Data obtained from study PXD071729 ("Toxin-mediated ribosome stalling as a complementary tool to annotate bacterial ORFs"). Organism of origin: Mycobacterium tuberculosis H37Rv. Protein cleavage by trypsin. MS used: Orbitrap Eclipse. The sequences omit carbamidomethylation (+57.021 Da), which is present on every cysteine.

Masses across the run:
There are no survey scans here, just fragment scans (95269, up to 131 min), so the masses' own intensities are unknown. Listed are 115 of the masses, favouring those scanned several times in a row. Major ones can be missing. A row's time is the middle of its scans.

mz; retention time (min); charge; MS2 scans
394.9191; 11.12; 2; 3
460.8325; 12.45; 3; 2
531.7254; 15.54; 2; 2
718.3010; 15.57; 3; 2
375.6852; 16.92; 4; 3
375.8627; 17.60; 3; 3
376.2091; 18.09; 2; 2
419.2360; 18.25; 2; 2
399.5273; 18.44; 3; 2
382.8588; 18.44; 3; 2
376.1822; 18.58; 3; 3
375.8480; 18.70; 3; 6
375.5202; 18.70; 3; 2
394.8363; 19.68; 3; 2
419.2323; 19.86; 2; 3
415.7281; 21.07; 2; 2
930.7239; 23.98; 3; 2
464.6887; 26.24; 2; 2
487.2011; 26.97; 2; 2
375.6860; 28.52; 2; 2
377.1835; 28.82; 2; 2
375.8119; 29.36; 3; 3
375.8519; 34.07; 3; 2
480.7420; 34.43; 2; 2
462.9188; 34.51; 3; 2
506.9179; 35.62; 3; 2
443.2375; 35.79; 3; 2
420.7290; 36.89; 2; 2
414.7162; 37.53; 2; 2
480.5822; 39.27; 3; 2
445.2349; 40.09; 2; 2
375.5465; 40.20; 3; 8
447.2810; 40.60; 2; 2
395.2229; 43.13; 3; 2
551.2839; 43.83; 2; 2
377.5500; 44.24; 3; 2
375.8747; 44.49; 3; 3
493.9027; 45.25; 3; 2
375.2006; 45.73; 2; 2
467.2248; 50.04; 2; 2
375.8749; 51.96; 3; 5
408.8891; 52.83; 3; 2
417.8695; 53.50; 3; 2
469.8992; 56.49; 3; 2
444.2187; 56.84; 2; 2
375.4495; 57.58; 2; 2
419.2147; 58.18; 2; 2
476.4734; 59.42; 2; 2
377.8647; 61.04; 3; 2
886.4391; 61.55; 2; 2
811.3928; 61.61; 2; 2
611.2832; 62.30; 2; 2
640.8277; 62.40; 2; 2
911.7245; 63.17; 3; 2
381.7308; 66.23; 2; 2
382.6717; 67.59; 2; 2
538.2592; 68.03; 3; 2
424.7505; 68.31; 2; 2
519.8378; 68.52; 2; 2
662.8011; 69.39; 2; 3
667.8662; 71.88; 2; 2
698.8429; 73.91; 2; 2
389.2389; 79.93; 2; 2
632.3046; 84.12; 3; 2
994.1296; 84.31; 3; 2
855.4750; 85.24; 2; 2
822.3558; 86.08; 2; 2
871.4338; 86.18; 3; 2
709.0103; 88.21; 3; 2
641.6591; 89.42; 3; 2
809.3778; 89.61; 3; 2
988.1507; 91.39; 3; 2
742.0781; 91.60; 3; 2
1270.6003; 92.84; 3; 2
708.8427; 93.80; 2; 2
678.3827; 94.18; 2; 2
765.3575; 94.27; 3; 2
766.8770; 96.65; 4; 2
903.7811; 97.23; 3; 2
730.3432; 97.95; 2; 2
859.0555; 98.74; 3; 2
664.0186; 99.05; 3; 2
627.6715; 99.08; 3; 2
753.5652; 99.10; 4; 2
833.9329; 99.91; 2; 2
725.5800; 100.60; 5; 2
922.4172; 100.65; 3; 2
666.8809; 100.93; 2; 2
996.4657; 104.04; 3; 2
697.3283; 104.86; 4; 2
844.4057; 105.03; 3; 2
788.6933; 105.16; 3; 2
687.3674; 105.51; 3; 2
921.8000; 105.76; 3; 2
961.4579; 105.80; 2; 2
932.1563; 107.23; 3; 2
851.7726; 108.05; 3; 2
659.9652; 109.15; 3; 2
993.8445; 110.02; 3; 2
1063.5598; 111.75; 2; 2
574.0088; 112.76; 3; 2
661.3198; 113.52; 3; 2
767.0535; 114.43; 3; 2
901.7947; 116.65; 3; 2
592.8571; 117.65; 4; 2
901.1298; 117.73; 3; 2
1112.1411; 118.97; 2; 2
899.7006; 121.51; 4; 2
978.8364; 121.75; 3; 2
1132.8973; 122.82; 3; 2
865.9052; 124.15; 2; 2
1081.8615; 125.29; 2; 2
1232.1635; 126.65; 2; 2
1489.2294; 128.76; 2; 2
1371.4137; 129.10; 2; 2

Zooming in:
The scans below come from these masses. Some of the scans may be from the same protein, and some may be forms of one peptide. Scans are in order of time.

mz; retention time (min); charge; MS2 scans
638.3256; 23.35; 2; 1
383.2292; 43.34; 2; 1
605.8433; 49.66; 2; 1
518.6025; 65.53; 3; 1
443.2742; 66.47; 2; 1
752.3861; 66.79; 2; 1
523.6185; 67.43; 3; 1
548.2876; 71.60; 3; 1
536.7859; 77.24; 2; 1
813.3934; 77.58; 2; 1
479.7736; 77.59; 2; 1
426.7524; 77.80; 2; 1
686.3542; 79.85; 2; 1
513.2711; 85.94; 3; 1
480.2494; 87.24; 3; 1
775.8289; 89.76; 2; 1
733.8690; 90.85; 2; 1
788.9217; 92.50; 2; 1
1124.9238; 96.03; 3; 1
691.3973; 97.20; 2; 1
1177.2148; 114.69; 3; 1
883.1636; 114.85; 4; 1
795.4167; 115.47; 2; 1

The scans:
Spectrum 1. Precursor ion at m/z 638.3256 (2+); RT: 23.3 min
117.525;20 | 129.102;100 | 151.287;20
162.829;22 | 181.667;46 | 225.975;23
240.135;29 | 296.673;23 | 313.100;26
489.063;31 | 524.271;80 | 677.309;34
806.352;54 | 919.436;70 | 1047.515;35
Suggested sequence: VEKLESEQGEK, 0.90
Assigned peaks: {"129.10": "y1-H2O", "524.27": "y9++", "919.44": "y8", "806.35": "y7", "677.31": "y6"}

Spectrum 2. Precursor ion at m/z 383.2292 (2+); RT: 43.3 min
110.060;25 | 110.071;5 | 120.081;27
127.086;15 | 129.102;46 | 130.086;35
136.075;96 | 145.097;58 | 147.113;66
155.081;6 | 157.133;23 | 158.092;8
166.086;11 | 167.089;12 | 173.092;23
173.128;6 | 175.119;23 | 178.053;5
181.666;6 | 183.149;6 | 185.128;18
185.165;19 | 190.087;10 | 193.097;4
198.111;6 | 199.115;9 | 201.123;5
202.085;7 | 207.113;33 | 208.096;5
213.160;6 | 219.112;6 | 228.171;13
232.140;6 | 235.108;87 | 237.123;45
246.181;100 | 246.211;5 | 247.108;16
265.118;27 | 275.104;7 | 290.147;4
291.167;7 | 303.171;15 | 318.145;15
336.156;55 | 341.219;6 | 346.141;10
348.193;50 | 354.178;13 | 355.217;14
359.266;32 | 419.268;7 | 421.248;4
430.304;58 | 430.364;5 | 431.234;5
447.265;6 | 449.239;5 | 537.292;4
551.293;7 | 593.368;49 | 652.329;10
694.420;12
Suggested sequence: ATYAIVK, 0.99
Assigned peaks: {"246.18": "y2", "136.08": "Y immonium", "235.11": "int. YA", "147.11": "y1", "430.30": "y4", "145.10": "a2", "336.16": "b3", "348.19": "int. YAI", "593.37": "y5", "129.10": "y1-H2O", "237.12": "int. TY-CO", "130.09": "y1-NH3", "207.11": "int. YA-CO", "359.27": "y3", "265.12": "int. TY", "173.09": "b2", "157.13": "int. AI-CO", "185.17": "int. IV-CO", "185.13": "int. AI", "247.11": "int. TY-H2O", "318.15": "b3-H2O", "228.17": "y2-H2O", "694.42": "y6", "213.16": "int. IV", "155.08": "b2-H2O", "447.27": "int. YAIV", "449.24": "int. TYAI"}

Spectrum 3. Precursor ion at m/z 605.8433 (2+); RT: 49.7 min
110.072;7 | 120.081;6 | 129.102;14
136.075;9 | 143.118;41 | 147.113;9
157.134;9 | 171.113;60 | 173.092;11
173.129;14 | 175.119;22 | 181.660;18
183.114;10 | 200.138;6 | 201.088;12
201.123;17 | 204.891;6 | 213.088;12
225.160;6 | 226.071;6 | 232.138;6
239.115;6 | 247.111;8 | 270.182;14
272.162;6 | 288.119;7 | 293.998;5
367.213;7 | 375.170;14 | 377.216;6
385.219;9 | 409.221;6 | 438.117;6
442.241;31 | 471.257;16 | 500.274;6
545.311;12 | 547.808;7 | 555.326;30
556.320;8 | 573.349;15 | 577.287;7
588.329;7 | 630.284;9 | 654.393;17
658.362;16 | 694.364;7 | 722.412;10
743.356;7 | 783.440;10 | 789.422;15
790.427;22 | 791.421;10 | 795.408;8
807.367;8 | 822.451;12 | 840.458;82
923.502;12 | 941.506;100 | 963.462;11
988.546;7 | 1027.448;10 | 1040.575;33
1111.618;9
Suggested sequence: VAVTGEVLGHTK, 0.99
Assigned peaks: {"941.51": "y9", "840.46": "y8", "171.11": "b2", "143.12": "a2", "1040.58": "y10", "442.24": "y4", "555.33": "y5", "654.39": "y6", "201.12": "int. VT", "471.26": "y9++", "129.10": "y1-H2O", "270.18": "b3", "173.13": "int. VT-CO", "923.50": "y9-H2O", "822.45": "y8-H2O", "183.11": "int. VT-H2O", "783.44": "y7", "1111.62": "y11", "385.22": "y3", "147.11": "y1", "288.12": "int. TGE", "367.21": "y3-H2O", "110.07": "H immonium", "239.12": "int. HT", "409.22": "int. LGHT", "272.16": "int. AVT"}

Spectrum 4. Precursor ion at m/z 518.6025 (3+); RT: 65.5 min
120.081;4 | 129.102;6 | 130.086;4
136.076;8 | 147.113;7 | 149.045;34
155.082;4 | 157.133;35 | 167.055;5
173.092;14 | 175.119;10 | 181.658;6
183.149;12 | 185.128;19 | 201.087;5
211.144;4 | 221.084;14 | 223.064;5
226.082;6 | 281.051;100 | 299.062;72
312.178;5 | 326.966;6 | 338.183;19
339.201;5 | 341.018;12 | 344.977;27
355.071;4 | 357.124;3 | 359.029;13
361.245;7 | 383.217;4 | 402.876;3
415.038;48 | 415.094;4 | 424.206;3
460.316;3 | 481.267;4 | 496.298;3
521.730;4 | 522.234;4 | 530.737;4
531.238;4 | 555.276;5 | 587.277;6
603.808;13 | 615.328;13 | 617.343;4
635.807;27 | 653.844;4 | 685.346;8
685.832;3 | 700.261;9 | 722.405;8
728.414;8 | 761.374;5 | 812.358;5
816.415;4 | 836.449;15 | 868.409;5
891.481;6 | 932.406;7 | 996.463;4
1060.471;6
Suggested sequence: AIVPLQCEM(+15.99)LAHR, 0.99
Assigned peaks: {"157.13": "a2", "635.81": "y10++", "185.13": "b2", "603.81": "y10-CH4SO++", "175.12": "y1", "685.35": "y11++", "932.41": "y7", "587.28": "y9++", "1060.47": "y8", "312.18": "y2", "868.41": "y7-CH4SO", "555.28": "y9-CH4SO++", "531.24": "y8++ iso1", "530.74": "y8++", "383.22": "y3", "522.23": "y8-NH3++", "996.46": "y8-CH4SO", "521.73": "y8-H2O++", "424.21": "y10+++", "496.30": "y4"}

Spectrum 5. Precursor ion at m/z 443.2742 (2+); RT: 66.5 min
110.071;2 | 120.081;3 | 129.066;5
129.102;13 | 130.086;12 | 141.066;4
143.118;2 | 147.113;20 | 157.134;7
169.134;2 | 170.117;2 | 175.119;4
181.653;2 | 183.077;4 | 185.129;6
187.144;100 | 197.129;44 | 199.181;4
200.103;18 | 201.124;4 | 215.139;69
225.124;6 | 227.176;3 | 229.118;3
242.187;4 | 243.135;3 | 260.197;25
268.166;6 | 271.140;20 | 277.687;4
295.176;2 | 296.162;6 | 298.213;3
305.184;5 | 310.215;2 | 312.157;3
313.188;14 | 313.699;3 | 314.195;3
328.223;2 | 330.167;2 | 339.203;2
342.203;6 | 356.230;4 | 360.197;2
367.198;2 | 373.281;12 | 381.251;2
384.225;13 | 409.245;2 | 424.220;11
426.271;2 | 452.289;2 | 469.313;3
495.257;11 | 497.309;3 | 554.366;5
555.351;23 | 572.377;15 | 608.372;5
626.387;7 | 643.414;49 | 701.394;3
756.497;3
Suggested sequence: ELAQALLK, 0.99
Assigned peaks: {"215.14": "a2", "643.41": "y6", "260.20": "y2", "555.35": "y5-NH3", "147.11": "y1", "271.14": "int. AQA", "200.10": "int. AQ", "572.38": "y5", "313.19": "int. LAQ", "129.10": "y1-H2O", "384.23": "int. LAQA", "130.09": "y1-NH3", "373.28": "y3", "495.26": "b5-H2O", "424.22": "b4-H2O", "626.39": "y6-NH3", "157.13": "int. LA-CO", "225.12": "b2-H2O", "185.13": "int. LA", "296.16": "b3-H2O", "199.18": "int. LL-CO", "242.19": "y2-H2O", "243.14": "b2", "313.70": "y6-NH3++", "298.21": "int. ALL", "756.50": "y7", "227.18": "int. LL", "426.27": "int. QALL"}

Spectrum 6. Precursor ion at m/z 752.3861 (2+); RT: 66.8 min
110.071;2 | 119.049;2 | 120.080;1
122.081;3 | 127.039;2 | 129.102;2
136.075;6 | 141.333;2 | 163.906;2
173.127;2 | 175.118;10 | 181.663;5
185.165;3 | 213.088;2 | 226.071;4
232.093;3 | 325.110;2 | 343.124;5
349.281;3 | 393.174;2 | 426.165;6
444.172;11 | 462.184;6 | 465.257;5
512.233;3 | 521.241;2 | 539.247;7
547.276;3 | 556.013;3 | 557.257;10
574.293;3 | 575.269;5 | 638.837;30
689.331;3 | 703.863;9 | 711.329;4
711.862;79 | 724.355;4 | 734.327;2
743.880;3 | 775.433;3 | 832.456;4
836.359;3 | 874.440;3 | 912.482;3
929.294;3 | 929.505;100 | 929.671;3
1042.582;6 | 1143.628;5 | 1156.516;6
Suggested sequence: SGSETLPGGTEVTLR, 0.99
Assigned peaks: {"929.51": "y9", "444.17": "b5-H2O", "557.26": "b6-H2O", "175.12": "y1", "1042.58": "y10", "462.18": "b5", "465.26": "y9++", "1143.63": "y11", "575.27": "b6", "343.12": "b4-H2O", "711.33": "b8-H2O", "832.46": "y8", "912.48": "y9-NH3", "743.88": "parent-NH3++", "775.43": "y7", "547.28": "a6", "232.09": "b3"}

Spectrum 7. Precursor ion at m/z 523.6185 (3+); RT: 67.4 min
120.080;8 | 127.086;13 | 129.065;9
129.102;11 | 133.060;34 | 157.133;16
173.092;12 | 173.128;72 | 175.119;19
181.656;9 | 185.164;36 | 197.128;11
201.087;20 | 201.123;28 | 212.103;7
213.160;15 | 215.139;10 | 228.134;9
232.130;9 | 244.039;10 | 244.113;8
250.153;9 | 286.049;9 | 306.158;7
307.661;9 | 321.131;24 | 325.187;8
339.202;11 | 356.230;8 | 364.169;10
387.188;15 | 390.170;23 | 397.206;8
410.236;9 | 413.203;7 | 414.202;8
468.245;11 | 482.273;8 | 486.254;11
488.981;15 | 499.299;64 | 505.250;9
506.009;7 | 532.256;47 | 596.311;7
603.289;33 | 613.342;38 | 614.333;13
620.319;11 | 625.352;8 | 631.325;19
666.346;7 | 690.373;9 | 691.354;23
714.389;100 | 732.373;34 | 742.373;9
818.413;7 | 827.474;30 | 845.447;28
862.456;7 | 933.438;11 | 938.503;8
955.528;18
Suggested sequence: TVADVQQITNPNLR, 0.99
Assigned peaks: {"714.39": "y6", "173.13": "a2", "499.30": "y4", "613.34": "y5", "827.47": "y7", "201.12": "b2", "175.12": "y1", "955.53": "y8", "387.19": "b4", "468.25": "b5-H2O", "486.25": "b5", "742.37": "b7", "250.15": "y4++", "482.27": "y4-NH3", "325.19": "int. PNL", "938.50": "b9-H2O"}

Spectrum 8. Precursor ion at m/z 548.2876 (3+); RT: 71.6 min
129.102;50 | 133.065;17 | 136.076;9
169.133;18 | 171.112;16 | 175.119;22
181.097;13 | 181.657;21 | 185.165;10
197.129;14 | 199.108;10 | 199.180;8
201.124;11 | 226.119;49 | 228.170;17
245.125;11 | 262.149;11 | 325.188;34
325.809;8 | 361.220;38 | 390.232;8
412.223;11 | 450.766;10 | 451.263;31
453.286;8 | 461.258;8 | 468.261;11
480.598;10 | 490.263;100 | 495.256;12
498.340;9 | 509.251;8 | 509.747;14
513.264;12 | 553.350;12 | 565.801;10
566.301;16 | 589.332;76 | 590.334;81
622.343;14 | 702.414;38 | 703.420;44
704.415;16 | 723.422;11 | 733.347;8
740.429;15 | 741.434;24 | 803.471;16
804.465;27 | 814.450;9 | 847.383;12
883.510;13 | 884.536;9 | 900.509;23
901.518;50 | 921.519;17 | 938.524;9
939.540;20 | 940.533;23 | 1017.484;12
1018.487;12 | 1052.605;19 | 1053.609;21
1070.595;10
Suggested sequence: SDPVLLGIDDEAKNR as its M+1 isotope, 0.60
Assigned peaks: {"175.12": "y1", "566.30": "y10++ iso1", "622.34": "y11++", "1018.49": "y9 iso1", "1017.48": "y9", "847.38": "y7", "565.80": "y10++", "480.60": "y13+++", "509.25": "y9++"}

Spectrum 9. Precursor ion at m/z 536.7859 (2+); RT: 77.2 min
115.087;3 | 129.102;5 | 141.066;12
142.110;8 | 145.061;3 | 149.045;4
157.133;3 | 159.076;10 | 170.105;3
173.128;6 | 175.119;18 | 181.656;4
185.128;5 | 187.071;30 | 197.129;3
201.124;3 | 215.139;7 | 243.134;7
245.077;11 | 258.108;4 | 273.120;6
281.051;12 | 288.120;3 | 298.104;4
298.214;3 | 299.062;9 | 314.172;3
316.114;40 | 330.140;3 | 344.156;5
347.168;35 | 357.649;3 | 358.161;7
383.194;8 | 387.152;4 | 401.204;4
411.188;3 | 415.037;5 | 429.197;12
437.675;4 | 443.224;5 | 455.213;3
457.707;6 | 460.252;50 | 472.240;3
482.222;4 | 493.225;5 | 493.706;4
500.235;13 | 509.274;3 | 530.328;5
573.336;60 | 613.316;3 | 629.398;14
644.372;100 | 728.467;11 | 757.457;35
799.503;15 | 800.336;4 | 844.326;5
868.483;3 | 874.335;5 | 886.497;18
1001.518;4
Suggested sequence: ADELAILGDR, 0.50; alternatively ADELALLGDR, 0.50
These differ only by I and L, which have the same mass.
Assigned peaks, taking the likeliest candidate: {"644.37": "y6", "573.34": "y5", "460.25": "y4", "316.11": "b3", "757.46": "y7", "347.17": "y3", "187.07": "b2", "175.12": "y1", "886.50": "y8", "500.24": "b5", "429.20": "b4", "245.08": "int. DE", "159.08": "a2", "358.16": "int. DEL", "215.14": "int. EL-CO", "243.13": "int. EL", "273.12": "y2-NH3", "443.22": "y4-NH3", "185.13": "int. LA", "298.10": "b3-H2O", "1001.52": "y9", "482.22": "b5-H2O", "401.20": "a4", "288.12": "a3", "472.24": "a5", "613.32": "b6", "330.14": "y3-NH3", "157.13": "int. LA-CO", "868.48": "y8-H2O", "411.19": "b4-H2O", "314.17": "int. ELA", "298.21": "int. LAI"}
Likely co-fragmented peptide: SGQAVVELLR, 2+, precursor 536.31. Ions: b2 145.06, b4 344.16, y4 530.33, y5 629.40, y6 728.47, y7 799.50

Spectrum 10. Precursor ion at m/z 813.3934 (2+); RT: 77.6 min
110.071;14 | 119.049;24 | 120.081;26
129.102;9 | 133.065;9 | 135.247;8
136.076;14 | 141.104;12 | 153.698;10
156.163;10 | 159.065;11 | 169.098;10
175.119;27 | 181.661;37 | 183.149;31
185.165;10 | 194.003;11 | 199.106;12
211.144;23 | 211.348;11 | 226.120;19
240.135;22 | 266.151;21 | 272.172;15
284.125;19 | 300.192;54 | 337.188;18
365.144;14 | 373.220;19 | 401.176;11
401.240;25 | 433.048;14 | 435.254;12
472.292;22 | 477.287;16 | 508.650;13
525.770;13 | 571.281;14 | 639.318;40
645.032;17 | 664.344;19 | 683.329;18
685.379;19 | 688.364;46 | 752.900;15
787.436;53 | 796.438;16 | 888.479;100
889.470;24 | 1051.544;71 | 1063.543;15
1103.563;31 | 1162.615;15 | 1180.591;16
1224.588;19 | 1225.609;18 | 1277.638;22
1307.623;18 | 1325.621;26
Suggested sequence: SGFGPEYTVTDVTPR, 0.99
Assigned peaks: {"888.48": "y8", "1051.54": "y9", "787.44": "y7", "688.36": "y6", "639.32": "y11++", "175.12": "y1", "120.08": "F immonium", "472.29": "y4", "1277.64": "y11", "373.22": "y3", "284.13": "int. GPE", "1180.59": "y10", "272.17": "y2", "136.08": "Y immonium"}

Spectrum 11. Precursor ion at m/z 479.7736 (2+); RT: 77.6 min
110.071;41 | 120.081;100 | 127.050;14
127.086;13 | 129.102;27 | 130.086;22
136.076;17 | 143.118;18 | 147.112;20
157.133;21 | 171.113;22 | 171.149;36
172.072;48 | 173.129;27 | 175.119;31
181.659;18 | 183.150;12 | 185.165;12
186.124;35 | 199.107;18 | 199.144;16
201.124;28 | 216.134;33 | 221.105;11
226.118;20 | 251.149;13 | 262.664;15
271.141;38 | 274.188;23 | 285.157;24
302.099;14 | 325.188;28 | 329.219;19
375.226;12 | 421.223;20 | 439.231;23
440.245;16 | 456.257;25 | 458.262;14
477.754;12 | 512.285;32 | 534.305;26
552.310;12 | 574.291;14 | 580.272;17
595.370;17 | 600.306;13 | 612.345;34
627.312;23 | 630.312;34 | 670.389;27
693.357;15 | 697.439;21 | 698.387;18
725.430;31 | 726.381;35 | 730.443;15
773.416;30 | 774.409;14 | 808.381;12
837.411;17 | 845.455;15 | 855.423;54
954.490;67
Suggested sequence: IFEIPSPR, 0.90
Assigned peaks: {"120.08": "F immonium", "175.12": "y1", "456.26": "y4", "439.23": "y4-NH3", "698.39": "y6", "845.46": "y7", "552.31": "y5-NH3"}
Likely co-fragmented peptide: LGNVVVEVDHLDK, 3+, precursor 479.60. Ions: y1 147.11, b2 171.11, b3 285.16, y3 375.23, y4 512.29, y5 627.31, y6 726.38, y7 855.42, y8 954.49

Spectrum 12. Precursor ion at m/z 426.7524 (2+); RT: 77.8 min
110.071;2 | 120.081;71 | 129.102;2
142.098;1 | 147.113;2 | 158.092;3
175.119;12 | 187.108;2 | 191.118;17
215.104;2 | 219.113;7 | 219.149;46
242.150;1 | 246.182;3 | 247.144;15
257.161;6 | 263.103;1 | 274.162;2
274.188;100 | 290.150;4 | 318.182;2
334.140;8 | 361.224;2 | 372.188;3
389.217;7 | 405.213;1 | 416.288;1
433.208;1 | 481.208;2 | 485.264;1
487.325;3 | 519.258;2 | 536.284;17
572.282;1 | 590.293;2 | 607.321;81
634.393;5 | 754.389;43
Suggested sequence: AFFAAVVK, 0.99
Assigned peaks: {"607.32": "b6", "120.08": "F immonium", "191.12": "a2", "219.11": "b2", "634.39": "y6", "290.15": "int. FAA", "487.33": "y5", "246.18": "y2", "129.10": "y1-H2O", "147.11": "y1", "242.15": "int. AAV", "416.29": "y4"}
Likely co-fragmented peptide: VFAFDVR, 2+, precursor 427.23. Ions: y1 175.12, b2 247.14, y2 274.19, b3 318.18, y3 389.22, y4 536.28, y6 754.39

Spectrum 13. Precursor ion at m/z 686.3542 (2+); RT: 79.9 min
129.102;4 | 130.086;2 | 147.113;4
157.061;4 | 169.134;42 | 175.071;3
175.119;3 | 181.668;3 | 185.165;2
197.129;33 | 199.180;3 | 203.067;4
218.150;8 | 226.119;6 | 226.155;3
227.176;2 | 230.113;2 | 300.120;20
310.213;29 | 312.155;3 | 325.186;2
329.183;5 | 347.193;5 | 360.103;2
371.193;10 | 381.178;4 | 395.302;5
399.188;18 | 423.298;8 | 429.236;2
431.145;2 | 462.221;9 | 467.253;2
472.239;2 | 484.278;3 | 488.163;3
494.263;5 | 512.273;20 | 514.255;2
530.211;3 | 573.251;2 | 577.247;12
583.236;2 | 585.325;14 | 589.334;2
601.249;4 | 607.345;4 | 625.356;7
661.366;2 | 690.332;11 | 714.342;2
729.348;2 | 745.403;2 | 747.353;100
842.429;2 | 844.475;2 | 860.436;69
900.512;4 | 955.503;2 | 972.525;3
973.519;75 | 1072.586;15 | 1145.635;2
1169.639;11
Suggested sequence: SDPVLLGIDDEAK, 0.99
Assigned peaks: {"747.35": "y7", "973.52": "y9", "860.44": "y8", "169.13": "int. PV-CO", "197.13": "int. PV", "310.21": "int. PVL", "512.27": "b5", "300.12": "b3", "399.19": "b4", "1072.59": "y10", "585.33": "y11++", "577.25": "y5", "690.33": "y6", "1169.64": "y11", "371.19": "a4", "462.22": "y4", "218.15": "y2", "423.30": "int. PVLL", "625.36": "b6", "347.19": "y3", "494.26": "b5-H2O", "329.18": "y3-H2O", "203.07": "b2", "381.18": "b4-H2O", "129.10": "y1-H2O", "607.35": "b6-H2O", "147.11": "y1", "312.16": "int. DPV", "199.18": "int. LL-CO", "175.07": "a2", "484.28": "a5", "431.15": "int. DDEA", "729.35": "y7-H2O", "360.10": "int. DDE", "955.50": "y9-H2O", "227.18": "int. LL", "842.43": "y8-H2O", "130.09": "y1-NH3"}

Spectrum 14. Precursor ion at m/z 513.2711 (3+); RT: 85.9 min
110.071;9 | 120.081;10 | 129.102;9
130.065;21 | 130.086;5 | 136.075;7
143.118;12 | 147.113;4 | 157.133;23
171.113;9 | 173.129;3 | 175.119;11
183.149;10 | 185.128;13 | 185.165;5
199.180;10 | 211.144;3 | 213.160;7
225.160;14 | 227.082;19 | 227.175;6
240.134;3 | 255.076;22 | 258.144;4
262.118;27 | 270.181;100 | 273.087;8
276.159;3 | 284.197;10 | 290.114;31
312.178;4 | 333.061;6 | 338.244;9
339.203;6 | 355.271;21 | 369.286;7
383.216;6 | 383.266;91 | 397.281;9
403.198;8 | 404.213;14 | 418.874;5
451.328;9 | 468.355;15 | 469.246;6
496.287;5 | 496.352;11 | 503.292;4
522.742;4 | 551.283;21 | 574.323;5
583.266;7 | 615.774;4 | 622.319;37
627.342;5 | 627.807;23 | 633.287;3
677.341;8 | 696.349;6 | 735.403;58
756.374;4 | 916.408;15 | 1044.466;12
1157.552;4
Compared with scan 4, this peptide measures about 15.99 Da lighter. Recurring here: scan 4's b2, y1, y2 and y3. Shifted by that mass, divided by the ion's charge: that scan's y7 to 916.41, y8 to 1044.47, y8++ to 522.74, y10++ to 627.81, y10+++ to 418.87.
Suggested sequence: AIVPLQCEMLAHR, 0.99
Assigned peaks: {"627.81": "y10++", "157.13": "a2", "916.41": "y7", "185.13": "b2", "1044.47": "y8", "175.12": "y1", "284.20": "b3", "110.07": "H immonium", "677.34": "y11++", "383.22": "y3", "627.34": "y5", "418.87": "y10+++", "522.74": "y8++", "1157.55": "y9", "312.18": "y2", "756.37": "y6"}

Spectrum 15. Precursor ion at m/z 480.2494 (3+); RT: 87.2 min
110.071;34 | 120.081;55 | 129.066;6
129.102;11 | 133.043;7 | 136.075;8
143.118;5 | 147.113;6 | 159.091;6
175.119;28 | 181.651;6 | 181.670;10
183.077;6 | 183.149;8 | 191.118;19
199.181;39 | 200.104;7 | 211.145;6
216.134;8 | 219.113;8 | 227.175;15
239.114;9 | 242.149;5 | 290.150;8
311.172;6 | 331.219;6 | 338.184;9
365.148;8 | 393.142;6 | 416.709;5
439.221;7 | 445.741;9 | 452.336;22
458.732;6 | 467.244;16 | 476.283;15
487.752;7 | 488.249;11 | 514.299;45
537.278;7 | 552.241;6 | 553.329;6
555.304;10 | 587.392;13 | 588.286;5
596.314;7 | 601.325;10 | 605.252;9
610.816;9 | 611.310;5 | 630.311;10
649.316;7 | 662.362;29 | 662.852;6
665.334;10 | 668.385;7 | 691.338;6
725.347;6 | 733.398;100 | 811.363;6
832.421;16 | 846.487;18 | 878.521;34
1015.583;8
Suggested sequence: AFFAAVVKDEADR, 0.99
Assigned peaks: {"120.08": "F immonium", "175.12": "y1", "191.12": "a2", "832.42": "y7", "338.18": "a3", "610.82": "y11++", "605.25": "y5", "290.15": "y2", "219.11": "b2", "537.28": "y10++", "416.71": "y7++", "242.15": "int. AAV"}

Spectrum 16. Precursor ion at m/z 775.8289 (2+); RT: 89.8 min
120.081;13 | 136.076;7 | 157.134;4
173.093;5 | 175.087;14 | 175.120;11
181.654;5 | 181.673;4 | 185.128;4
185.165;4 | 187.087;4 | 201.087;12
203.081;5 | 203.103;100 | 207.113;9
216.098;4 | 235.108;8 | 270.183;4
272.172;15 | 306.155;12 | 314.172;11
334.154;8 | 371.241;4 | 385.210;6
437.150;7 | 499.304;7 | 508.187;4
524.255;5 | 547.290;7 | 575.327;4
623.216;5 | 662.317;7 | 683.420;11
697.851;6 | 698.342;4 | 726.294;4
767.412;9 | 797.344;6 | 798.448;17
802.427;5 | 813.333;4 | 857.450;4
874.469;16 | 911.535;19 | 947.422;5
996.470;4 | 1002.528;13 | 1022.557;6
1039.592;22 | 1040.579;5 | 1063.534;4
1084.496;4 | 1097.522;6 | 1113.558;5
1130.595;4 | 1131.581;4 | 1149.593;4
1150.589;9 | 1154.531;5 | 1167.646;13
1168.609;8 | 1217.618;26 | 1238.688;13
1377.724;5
Suggested sequence: AYAAFCEFADTTPS, 0.90
Assigned peaks: {"203.10": "y2", "120.08": "F immonium", "207.11": "a2", "235.11": "b2", "437.15": "int. FCE", "136.08": "Y immonium", "524.26": "b5", "508.19": "int. AFCE", "813.33": "b7"}
Likely co-fragmented peptide: AEIAQQLDALQVPR, 2+, precursor 776.43. Ions: y1 175.12, b2 201.09, y2 272.17, b3 314.17, y3 371.24, b4 385.21, y6 683.42, y7 798.45, y8 911.54, y9 1039.59, y10 1167.65, y11 1238.69

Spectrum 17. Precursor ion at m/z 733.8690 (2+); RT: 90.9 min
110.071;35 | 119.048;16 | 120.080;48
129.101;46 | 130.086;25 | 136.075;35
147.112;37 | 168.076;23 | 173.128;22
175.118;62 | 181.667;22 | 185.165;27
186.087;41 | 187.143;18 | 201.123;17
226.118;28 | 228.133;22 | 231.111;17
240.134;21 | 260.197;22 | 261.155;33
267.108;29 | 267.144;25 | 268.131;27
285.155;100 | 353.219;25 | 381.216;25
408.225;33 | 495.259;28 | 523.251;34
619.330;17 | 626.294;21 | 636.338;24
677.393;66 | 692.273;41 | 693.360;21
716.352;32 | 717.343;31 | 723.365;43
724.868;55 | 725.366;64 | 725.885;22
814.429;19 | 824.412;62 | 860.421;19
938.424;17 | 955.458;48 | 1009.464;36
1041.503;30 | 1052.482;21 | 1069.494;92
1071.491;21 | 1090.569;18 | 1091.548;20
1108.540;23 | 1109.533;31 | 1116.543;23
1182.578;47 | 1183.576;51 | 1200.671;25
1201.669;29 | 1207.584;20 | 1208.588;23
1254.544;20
Suggested sequence: QGVINMTSLDFNK, 0.99
Assigned peaks: {"285.16": "b3", "1069.49": "y9", "725.37": "parent-H2O++ iso1", "824.41": "y7", "724.87": "parent-H2O++", "1183.58": "y10 iso1", "955.46": "y8", "120.08": "F immonium", "1182.58": "y10", "129.10": "y1-H2O", "723.37": "y6", "186.09": "b2", "147.11": "y1", "523.25": "y4", "261.16": "y2", "408.23": "y3", "1041.50": "b10-H2O", "495.26": "b5-NH3", "268.13": "b3-NH3", "130.09": "y1-NH3", "267.14": "b3-H2O", "381.22": "b4-NH3", "636.34": "y5", "168.08": "b2-H2O", "228.13": "int. IN", "173.13": "int. SL-CO", "626.29": "b6-NH3", "201.12": "int. SL", "938.42": "y8-NH3"}

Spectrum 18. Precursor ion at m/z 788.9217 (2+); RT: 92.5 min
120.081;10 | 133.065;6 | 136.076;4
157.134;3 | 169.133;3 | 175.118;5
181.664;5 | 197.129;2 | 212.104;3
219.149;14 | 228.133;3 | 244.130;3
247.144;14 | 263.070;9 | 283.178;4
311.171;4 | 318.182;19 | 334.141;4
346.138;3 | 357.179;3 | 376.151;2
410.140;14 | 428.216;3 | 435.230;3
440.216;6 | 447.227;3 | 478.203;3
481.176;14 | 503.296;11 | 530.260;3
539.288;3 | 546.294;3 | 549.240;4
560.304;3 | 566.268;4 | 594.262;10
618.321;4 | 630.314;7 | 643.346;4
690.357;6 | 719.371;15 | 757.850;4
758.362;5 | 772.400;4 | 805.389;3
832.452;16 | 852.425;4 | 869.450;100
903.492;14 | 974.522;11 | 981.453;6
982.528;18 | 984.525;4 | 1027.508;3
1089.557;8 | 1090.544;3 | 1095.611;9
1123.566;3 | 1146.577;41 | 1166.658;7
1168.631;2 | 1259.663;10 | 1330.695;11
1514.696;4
Suggested sequence: FVALGDAALTDGALSR, 0.99
Assigned peaks: {"1146.58": "y12", "318.18": "b3", "832.45": "y8", "719.37": "y7", "219.15": "a2", "247.14": "b2", "903.49": "y9", "1330.70": "y14", "974.52": "y10", "503.30": "y5", "1259.66": "y13", "120.08": "F immonium", "1089.56": "y11", "175.12": "y1", "618.32": "y6", "357.18": "int. ALGD"}

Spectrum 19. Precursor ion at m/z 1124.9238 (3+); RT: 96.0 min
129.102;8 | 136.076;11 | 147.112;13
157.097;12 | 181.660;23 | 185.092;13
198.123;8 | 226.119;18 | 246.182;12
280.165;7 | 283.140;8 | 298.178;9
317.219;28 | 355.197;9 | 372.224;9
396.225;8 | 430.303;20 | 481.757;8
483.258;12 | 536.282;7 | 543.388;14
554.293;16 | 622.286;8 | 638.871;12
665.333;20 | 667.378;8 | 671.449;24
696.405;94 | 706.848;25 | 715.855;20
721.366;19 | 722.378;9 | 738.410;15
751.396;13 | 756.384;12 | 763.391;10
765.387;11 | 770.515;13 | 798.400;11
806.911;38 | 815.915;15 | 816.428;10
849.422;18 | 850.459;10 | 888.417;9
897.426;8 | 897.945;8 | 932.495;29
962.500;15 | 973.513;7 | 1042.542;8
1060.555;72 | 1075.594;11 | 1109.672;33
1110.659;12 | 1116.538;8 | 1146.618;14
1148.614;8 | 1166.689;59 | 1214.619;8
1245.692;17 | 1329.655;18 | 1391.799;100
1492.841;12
Suggested sequence: SPLGQALAGHQPGDTVTYSTPQGPNQVQLLAVK, 0.99
Assigned peaks: {"1391.80": "y13", "696.41": "y13++", "1060.56": "b11", "1166.69": "y11", "806.91": "b17-H2O++", "1109.67": "y10", "932.50": "b10", "317.22": "y3", "706.85": "b15-H2O++", "671.45": "y6", "430.30": "y4", "715.86": "b15++", "665.33": "b14++", "1329.66": "b14", "226.12": "int. QP", "554.29": "b6", "738.41": "b8", "815.92": "b17++", "543.39": "y5", "770.52": "y7", "147.11": "y1", "185.09": "b2", "483.26": "b5", "246.18": "y2", "157.10": "a2", "1492.84": "y14", "756.38": "b16-H2O++", "136.08": "Y immonium", "765.39": "b16++", "355.20": "b4", "298.18": "b3", "1042.54": "b11-H2O", "1214.62": "b13", "129.10": "y1-H2O", "198.12": "int. QP-CO", "396.23": "int. PLGQ", "283.14": "int. QPG", "667.38": "b7", "536.28": "b6-H2O", "280.17": "b3-H2O"}

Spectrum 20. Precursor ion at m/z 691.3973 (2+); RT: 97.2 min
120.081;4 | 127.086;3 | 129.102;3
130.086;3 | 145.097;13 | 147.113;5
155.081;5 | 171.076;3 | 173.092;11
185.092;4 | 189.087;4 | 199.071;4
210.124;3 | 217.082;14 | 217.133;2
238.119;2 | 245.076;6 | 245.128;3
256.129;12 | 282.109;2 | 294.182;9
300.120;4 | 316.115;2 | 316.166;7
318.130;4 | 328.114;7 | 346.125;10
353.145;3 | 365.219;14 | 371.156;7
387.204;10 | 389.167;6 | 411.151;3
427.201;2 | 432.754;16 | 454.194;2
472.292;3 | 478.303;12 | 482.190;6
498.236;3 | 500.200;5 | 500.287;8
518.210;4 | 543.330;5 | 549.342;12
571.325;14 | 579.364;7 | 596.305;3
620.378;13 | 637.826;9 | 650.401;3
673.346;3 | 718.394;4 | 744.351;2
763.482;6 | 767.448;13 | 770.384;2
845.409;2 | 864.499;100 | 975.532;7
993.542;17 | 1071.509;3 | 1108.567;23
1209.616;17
Suggested sequence: YDLQVLAPPIPR, 0.90
Assigned peaks: {"579.36": "y5", "763.48": "y7", "650.40": "y6"}

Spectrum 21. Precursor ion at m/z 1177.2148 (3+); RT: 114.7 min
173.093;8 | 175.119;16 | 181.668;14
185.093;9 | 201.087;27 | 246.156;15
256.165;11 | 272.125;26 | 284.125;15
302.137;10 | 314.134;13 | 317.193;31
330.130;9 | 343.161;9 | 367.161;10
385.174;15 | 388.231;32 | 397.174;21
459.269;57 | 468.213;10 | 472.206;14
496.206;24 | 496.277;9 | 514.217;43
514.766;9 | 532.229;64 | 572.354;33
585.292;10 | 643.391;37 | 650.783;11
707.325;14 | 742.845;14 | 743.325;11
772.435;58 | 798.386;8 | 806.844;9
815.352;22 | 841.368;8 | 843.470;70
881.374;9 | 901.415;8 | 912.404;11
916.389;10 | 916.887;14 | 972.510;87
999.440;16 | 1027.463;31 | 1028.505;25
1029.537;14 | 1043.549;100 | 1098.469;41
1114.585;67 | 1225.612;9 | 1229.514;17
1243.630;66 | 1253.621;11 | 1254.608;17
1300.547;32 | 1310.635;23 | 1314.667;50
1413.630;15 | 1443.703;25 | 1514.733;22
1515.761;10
Suggested sequence: AETTEPPSDAGTSQADAMALAAEAEAAEAEALAAAAR, 0.99
Assigned peaks: {"1043.55": "y11", "972.51": "y10", "843.47": "y9", "1114.59": "y12", "1243.63": "y13", "532.23": "b5", "772.44": "y8", "459.27": "y5", "1314.67": "y14", "514.22": "b5-H2O", "643.39": "y7", "572.35": "y6", "388.23": "y4", "317.19": "y3", "201.09": "b2", "272.13": "int. AAE", "1443.70": "y15", "1514.73": "y16", "397.17": "int. PPSD", "175.12": "y1", "999.44": "b10", "246.16": "y2", "385.17": "b4-H2O", "284.13": "b3-H2O", "256.17": "int. ALA", "468.21": "int. PPSDA", "302.14": "b3", "185.09": "int. PS", "1225.61": "y13-H2O", "330.13": "int. EAE", "343.16": "int. AAEA", "173.09": "a2"}

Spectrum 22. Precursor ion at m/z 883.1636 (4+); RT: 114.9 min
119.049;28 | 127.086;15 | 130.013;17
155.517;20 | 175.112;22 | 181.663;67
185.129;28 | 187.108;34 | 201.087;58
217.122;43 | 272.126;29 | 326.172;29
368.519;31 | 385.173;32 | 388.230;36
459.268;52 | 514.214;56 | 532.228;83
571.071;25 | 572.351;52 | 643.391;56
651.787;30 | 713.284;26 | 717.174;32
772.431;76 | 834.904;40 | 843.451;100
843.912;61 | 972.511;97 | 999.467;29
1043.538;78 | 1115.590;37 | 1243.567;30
Same neutral mass as scan 21, at another charge and at about the same time. The peaks in common include that scan's b2, b5, y4, y5, y6, y7, y8 and y10.
Suggested sequence: AETTEPPSDAGTSQADAMALAAEAEAAEAEALAAAAR, 0.90
Assigned peaks: {"972.51": "y10", "532.23": "b5", "772.43": "y8", "201.09": "b2", "514.21": "b5-H2O", "643.39": "y7", "572.35": "y6", "459.27": "y5", "388.23": "y4", "385.17": "b4-H2O", "272.13": "int. AAE", "185.13": "int. AL"}

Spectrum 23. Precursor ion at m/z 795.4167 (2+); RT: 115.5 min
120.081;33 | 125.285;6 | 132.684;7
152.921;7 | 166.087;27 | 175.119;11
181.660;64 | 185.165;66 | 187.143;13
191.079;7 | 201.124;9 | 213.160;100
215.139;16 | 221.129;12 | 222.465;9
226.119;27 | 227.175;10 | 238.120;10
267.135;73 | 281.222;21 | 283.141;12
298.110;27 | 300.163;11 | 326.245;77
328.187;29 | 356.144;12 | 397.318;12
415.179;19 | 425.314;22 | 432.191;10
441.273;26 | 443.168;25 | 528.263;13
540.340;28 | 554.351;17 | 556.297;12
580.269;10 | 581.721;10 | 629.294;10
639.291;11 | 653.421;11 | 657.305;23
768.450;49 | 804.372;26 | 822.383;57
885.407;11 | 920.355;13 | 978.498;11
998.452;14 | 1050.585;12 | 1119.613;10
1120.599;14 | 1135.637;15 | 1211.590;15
Suggested sequence: VLLVDLDPQGCLTF, 0.99
Assigned peaks: {"213.16": "b2", "326.25": "b3", "267.14": "y2", "185.17": "a2", "822.38": "y7", "768.45": "b7", "120.08": "F immonium", "328.19": "int. LVD", "540.34": "b5", "166.09": "y1", "226.12": "int. PQ", "804.37": "y7-H2O", "441.27": "int. LLVD", "443.17": "int. PQGC", "657.31": "int. PQGCLT", "425.31": "b4", "215.14": "int. LT", "187.14": "int. LT-CO", "283.14": "int. PQG", "397.32": "a4", "1050.59": "b10", "653.42": "b6", "227.18": "int. LL", "432.19": "int. GCLT"}

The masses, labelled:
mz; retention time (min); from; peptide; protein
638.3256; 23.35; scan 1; VEKLESEQGEK; rplU
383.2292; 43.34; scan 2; ATYAIVK; rplU
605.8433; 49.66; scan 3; VAVTGEVLGHTK; rplU
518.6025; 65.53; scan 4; AIVPLQCEM(+15.99)LAHR; Possible SOJ/para-related protein (O05853)
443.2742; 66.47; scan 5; ELAQALLK; Possible SOJ/para-related protein (O05853)
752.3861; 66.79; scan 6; SGSETLPGGTEVTLR; Rv3788
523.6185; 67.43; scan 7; TVADVQQITNPNLR; Possible SOJ/para-related protein (O05853)
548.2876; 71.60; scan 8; SDPVLLGIDDEAKNR as its M+1 isotope (uncertain); Probable transcriptional regulatory protein (Probably TetR-family) (P96900), if the peptide is right
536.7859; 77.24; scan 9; ADELAILGDR (I or L uncertain); Rv3788
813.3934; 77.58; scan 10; SGFGPEYTVTDVTPR; DUF5642 domain-containing protein (O05582)
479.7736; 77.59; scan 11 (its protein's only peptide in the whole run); IFEIPSPR; vapC25 (or a close relative) (rests on one peptide)
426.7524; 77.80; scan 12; AFFAAVVK; Probable transcriptional regulatory protein (Probably TetR-family) (P96900)
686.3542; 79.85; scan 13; SDPVLLGIDDEAK; Probable transcriptional regulatory protein (Probably TetR-family) (P96900)
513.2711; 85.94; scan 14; AIVPLQCEMLAHR; Possible SOJ/para-related protein (O05853)
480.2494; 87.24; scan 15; AFFAAVVKDEADR; Probable transcriptional regulatory protein (Probably TetR-family) (P96900)
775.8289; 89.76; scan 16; AYAAFCEFADTTPS; Conserved protein (O06800)
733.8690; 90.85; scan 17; QGVINMTSLDFNK; Rv1363c
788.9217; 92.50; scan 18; FVALGDAALTDGALSR; Conserved protein (O06800)
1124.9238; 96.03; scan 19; SPLGQALAGHQPGDTVTYSTPQGPNQVQLLAVK; Rv3788
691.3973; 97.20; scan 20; YDLQVLAPPIPR; Possible SOJ/para-related protein (O05853)
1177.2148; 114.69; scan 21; AETTEPPSDAGTSQADAMALAAEAEAAEAEALAAAAR; Rv1363c
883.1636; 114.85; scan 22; AETTEPPSDAGTSQADAMALAAEAEAAEAEALAAAAR; Rv1363c
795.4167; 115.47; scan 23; VLLVDLDPQGCLTF; Possible SOJ/para-related protein (O05853)

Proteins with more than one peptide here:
- Scans 1, 2 and 3: 3 peptides of Large ribosomal subunit protein bL21 (rplU, P9WHC3). These scans cover residues 2-8, 24-34 and 58-69 of its 103 residues.
- Scans 4, 5, 7, 14, 20 and 23: 5 peptides of Possible SOJ/para-related protein (Rv3213c, O05853). These scans cover residues 36-49, 145-157, 165-178, 205-216 and 244-251 of its 266 residues.
- Scans 6, 9 and 19: 3 peptides of Uncharacterized protein Rv3788 (Rv3788, P9WKW7). These scans cover residues 56-65, 81-95 and 126-158 of its 161 residues.
- Scans 12, 13 and 15: 3 peptides of Probable transcriptional regulatory protein (Probably TetR-family) (Rv3295, P96900). These scans cover residues 58-70 and 117-129 of its 221 residues. Scan 8 may belong here too.
- Scans 16 and 18: 2 peptides of Conserved protein (Rv1767, O06800). These scans cover residues 32-47 and 106-119 of its 119 residues.
- Scans 17, 21 and 22: 2 peptides of Uncharacterized protein Rv1363c (Rv1363c, P9WLZ9). These scans cover residues 2-38 and 149-161 of its 261 residues.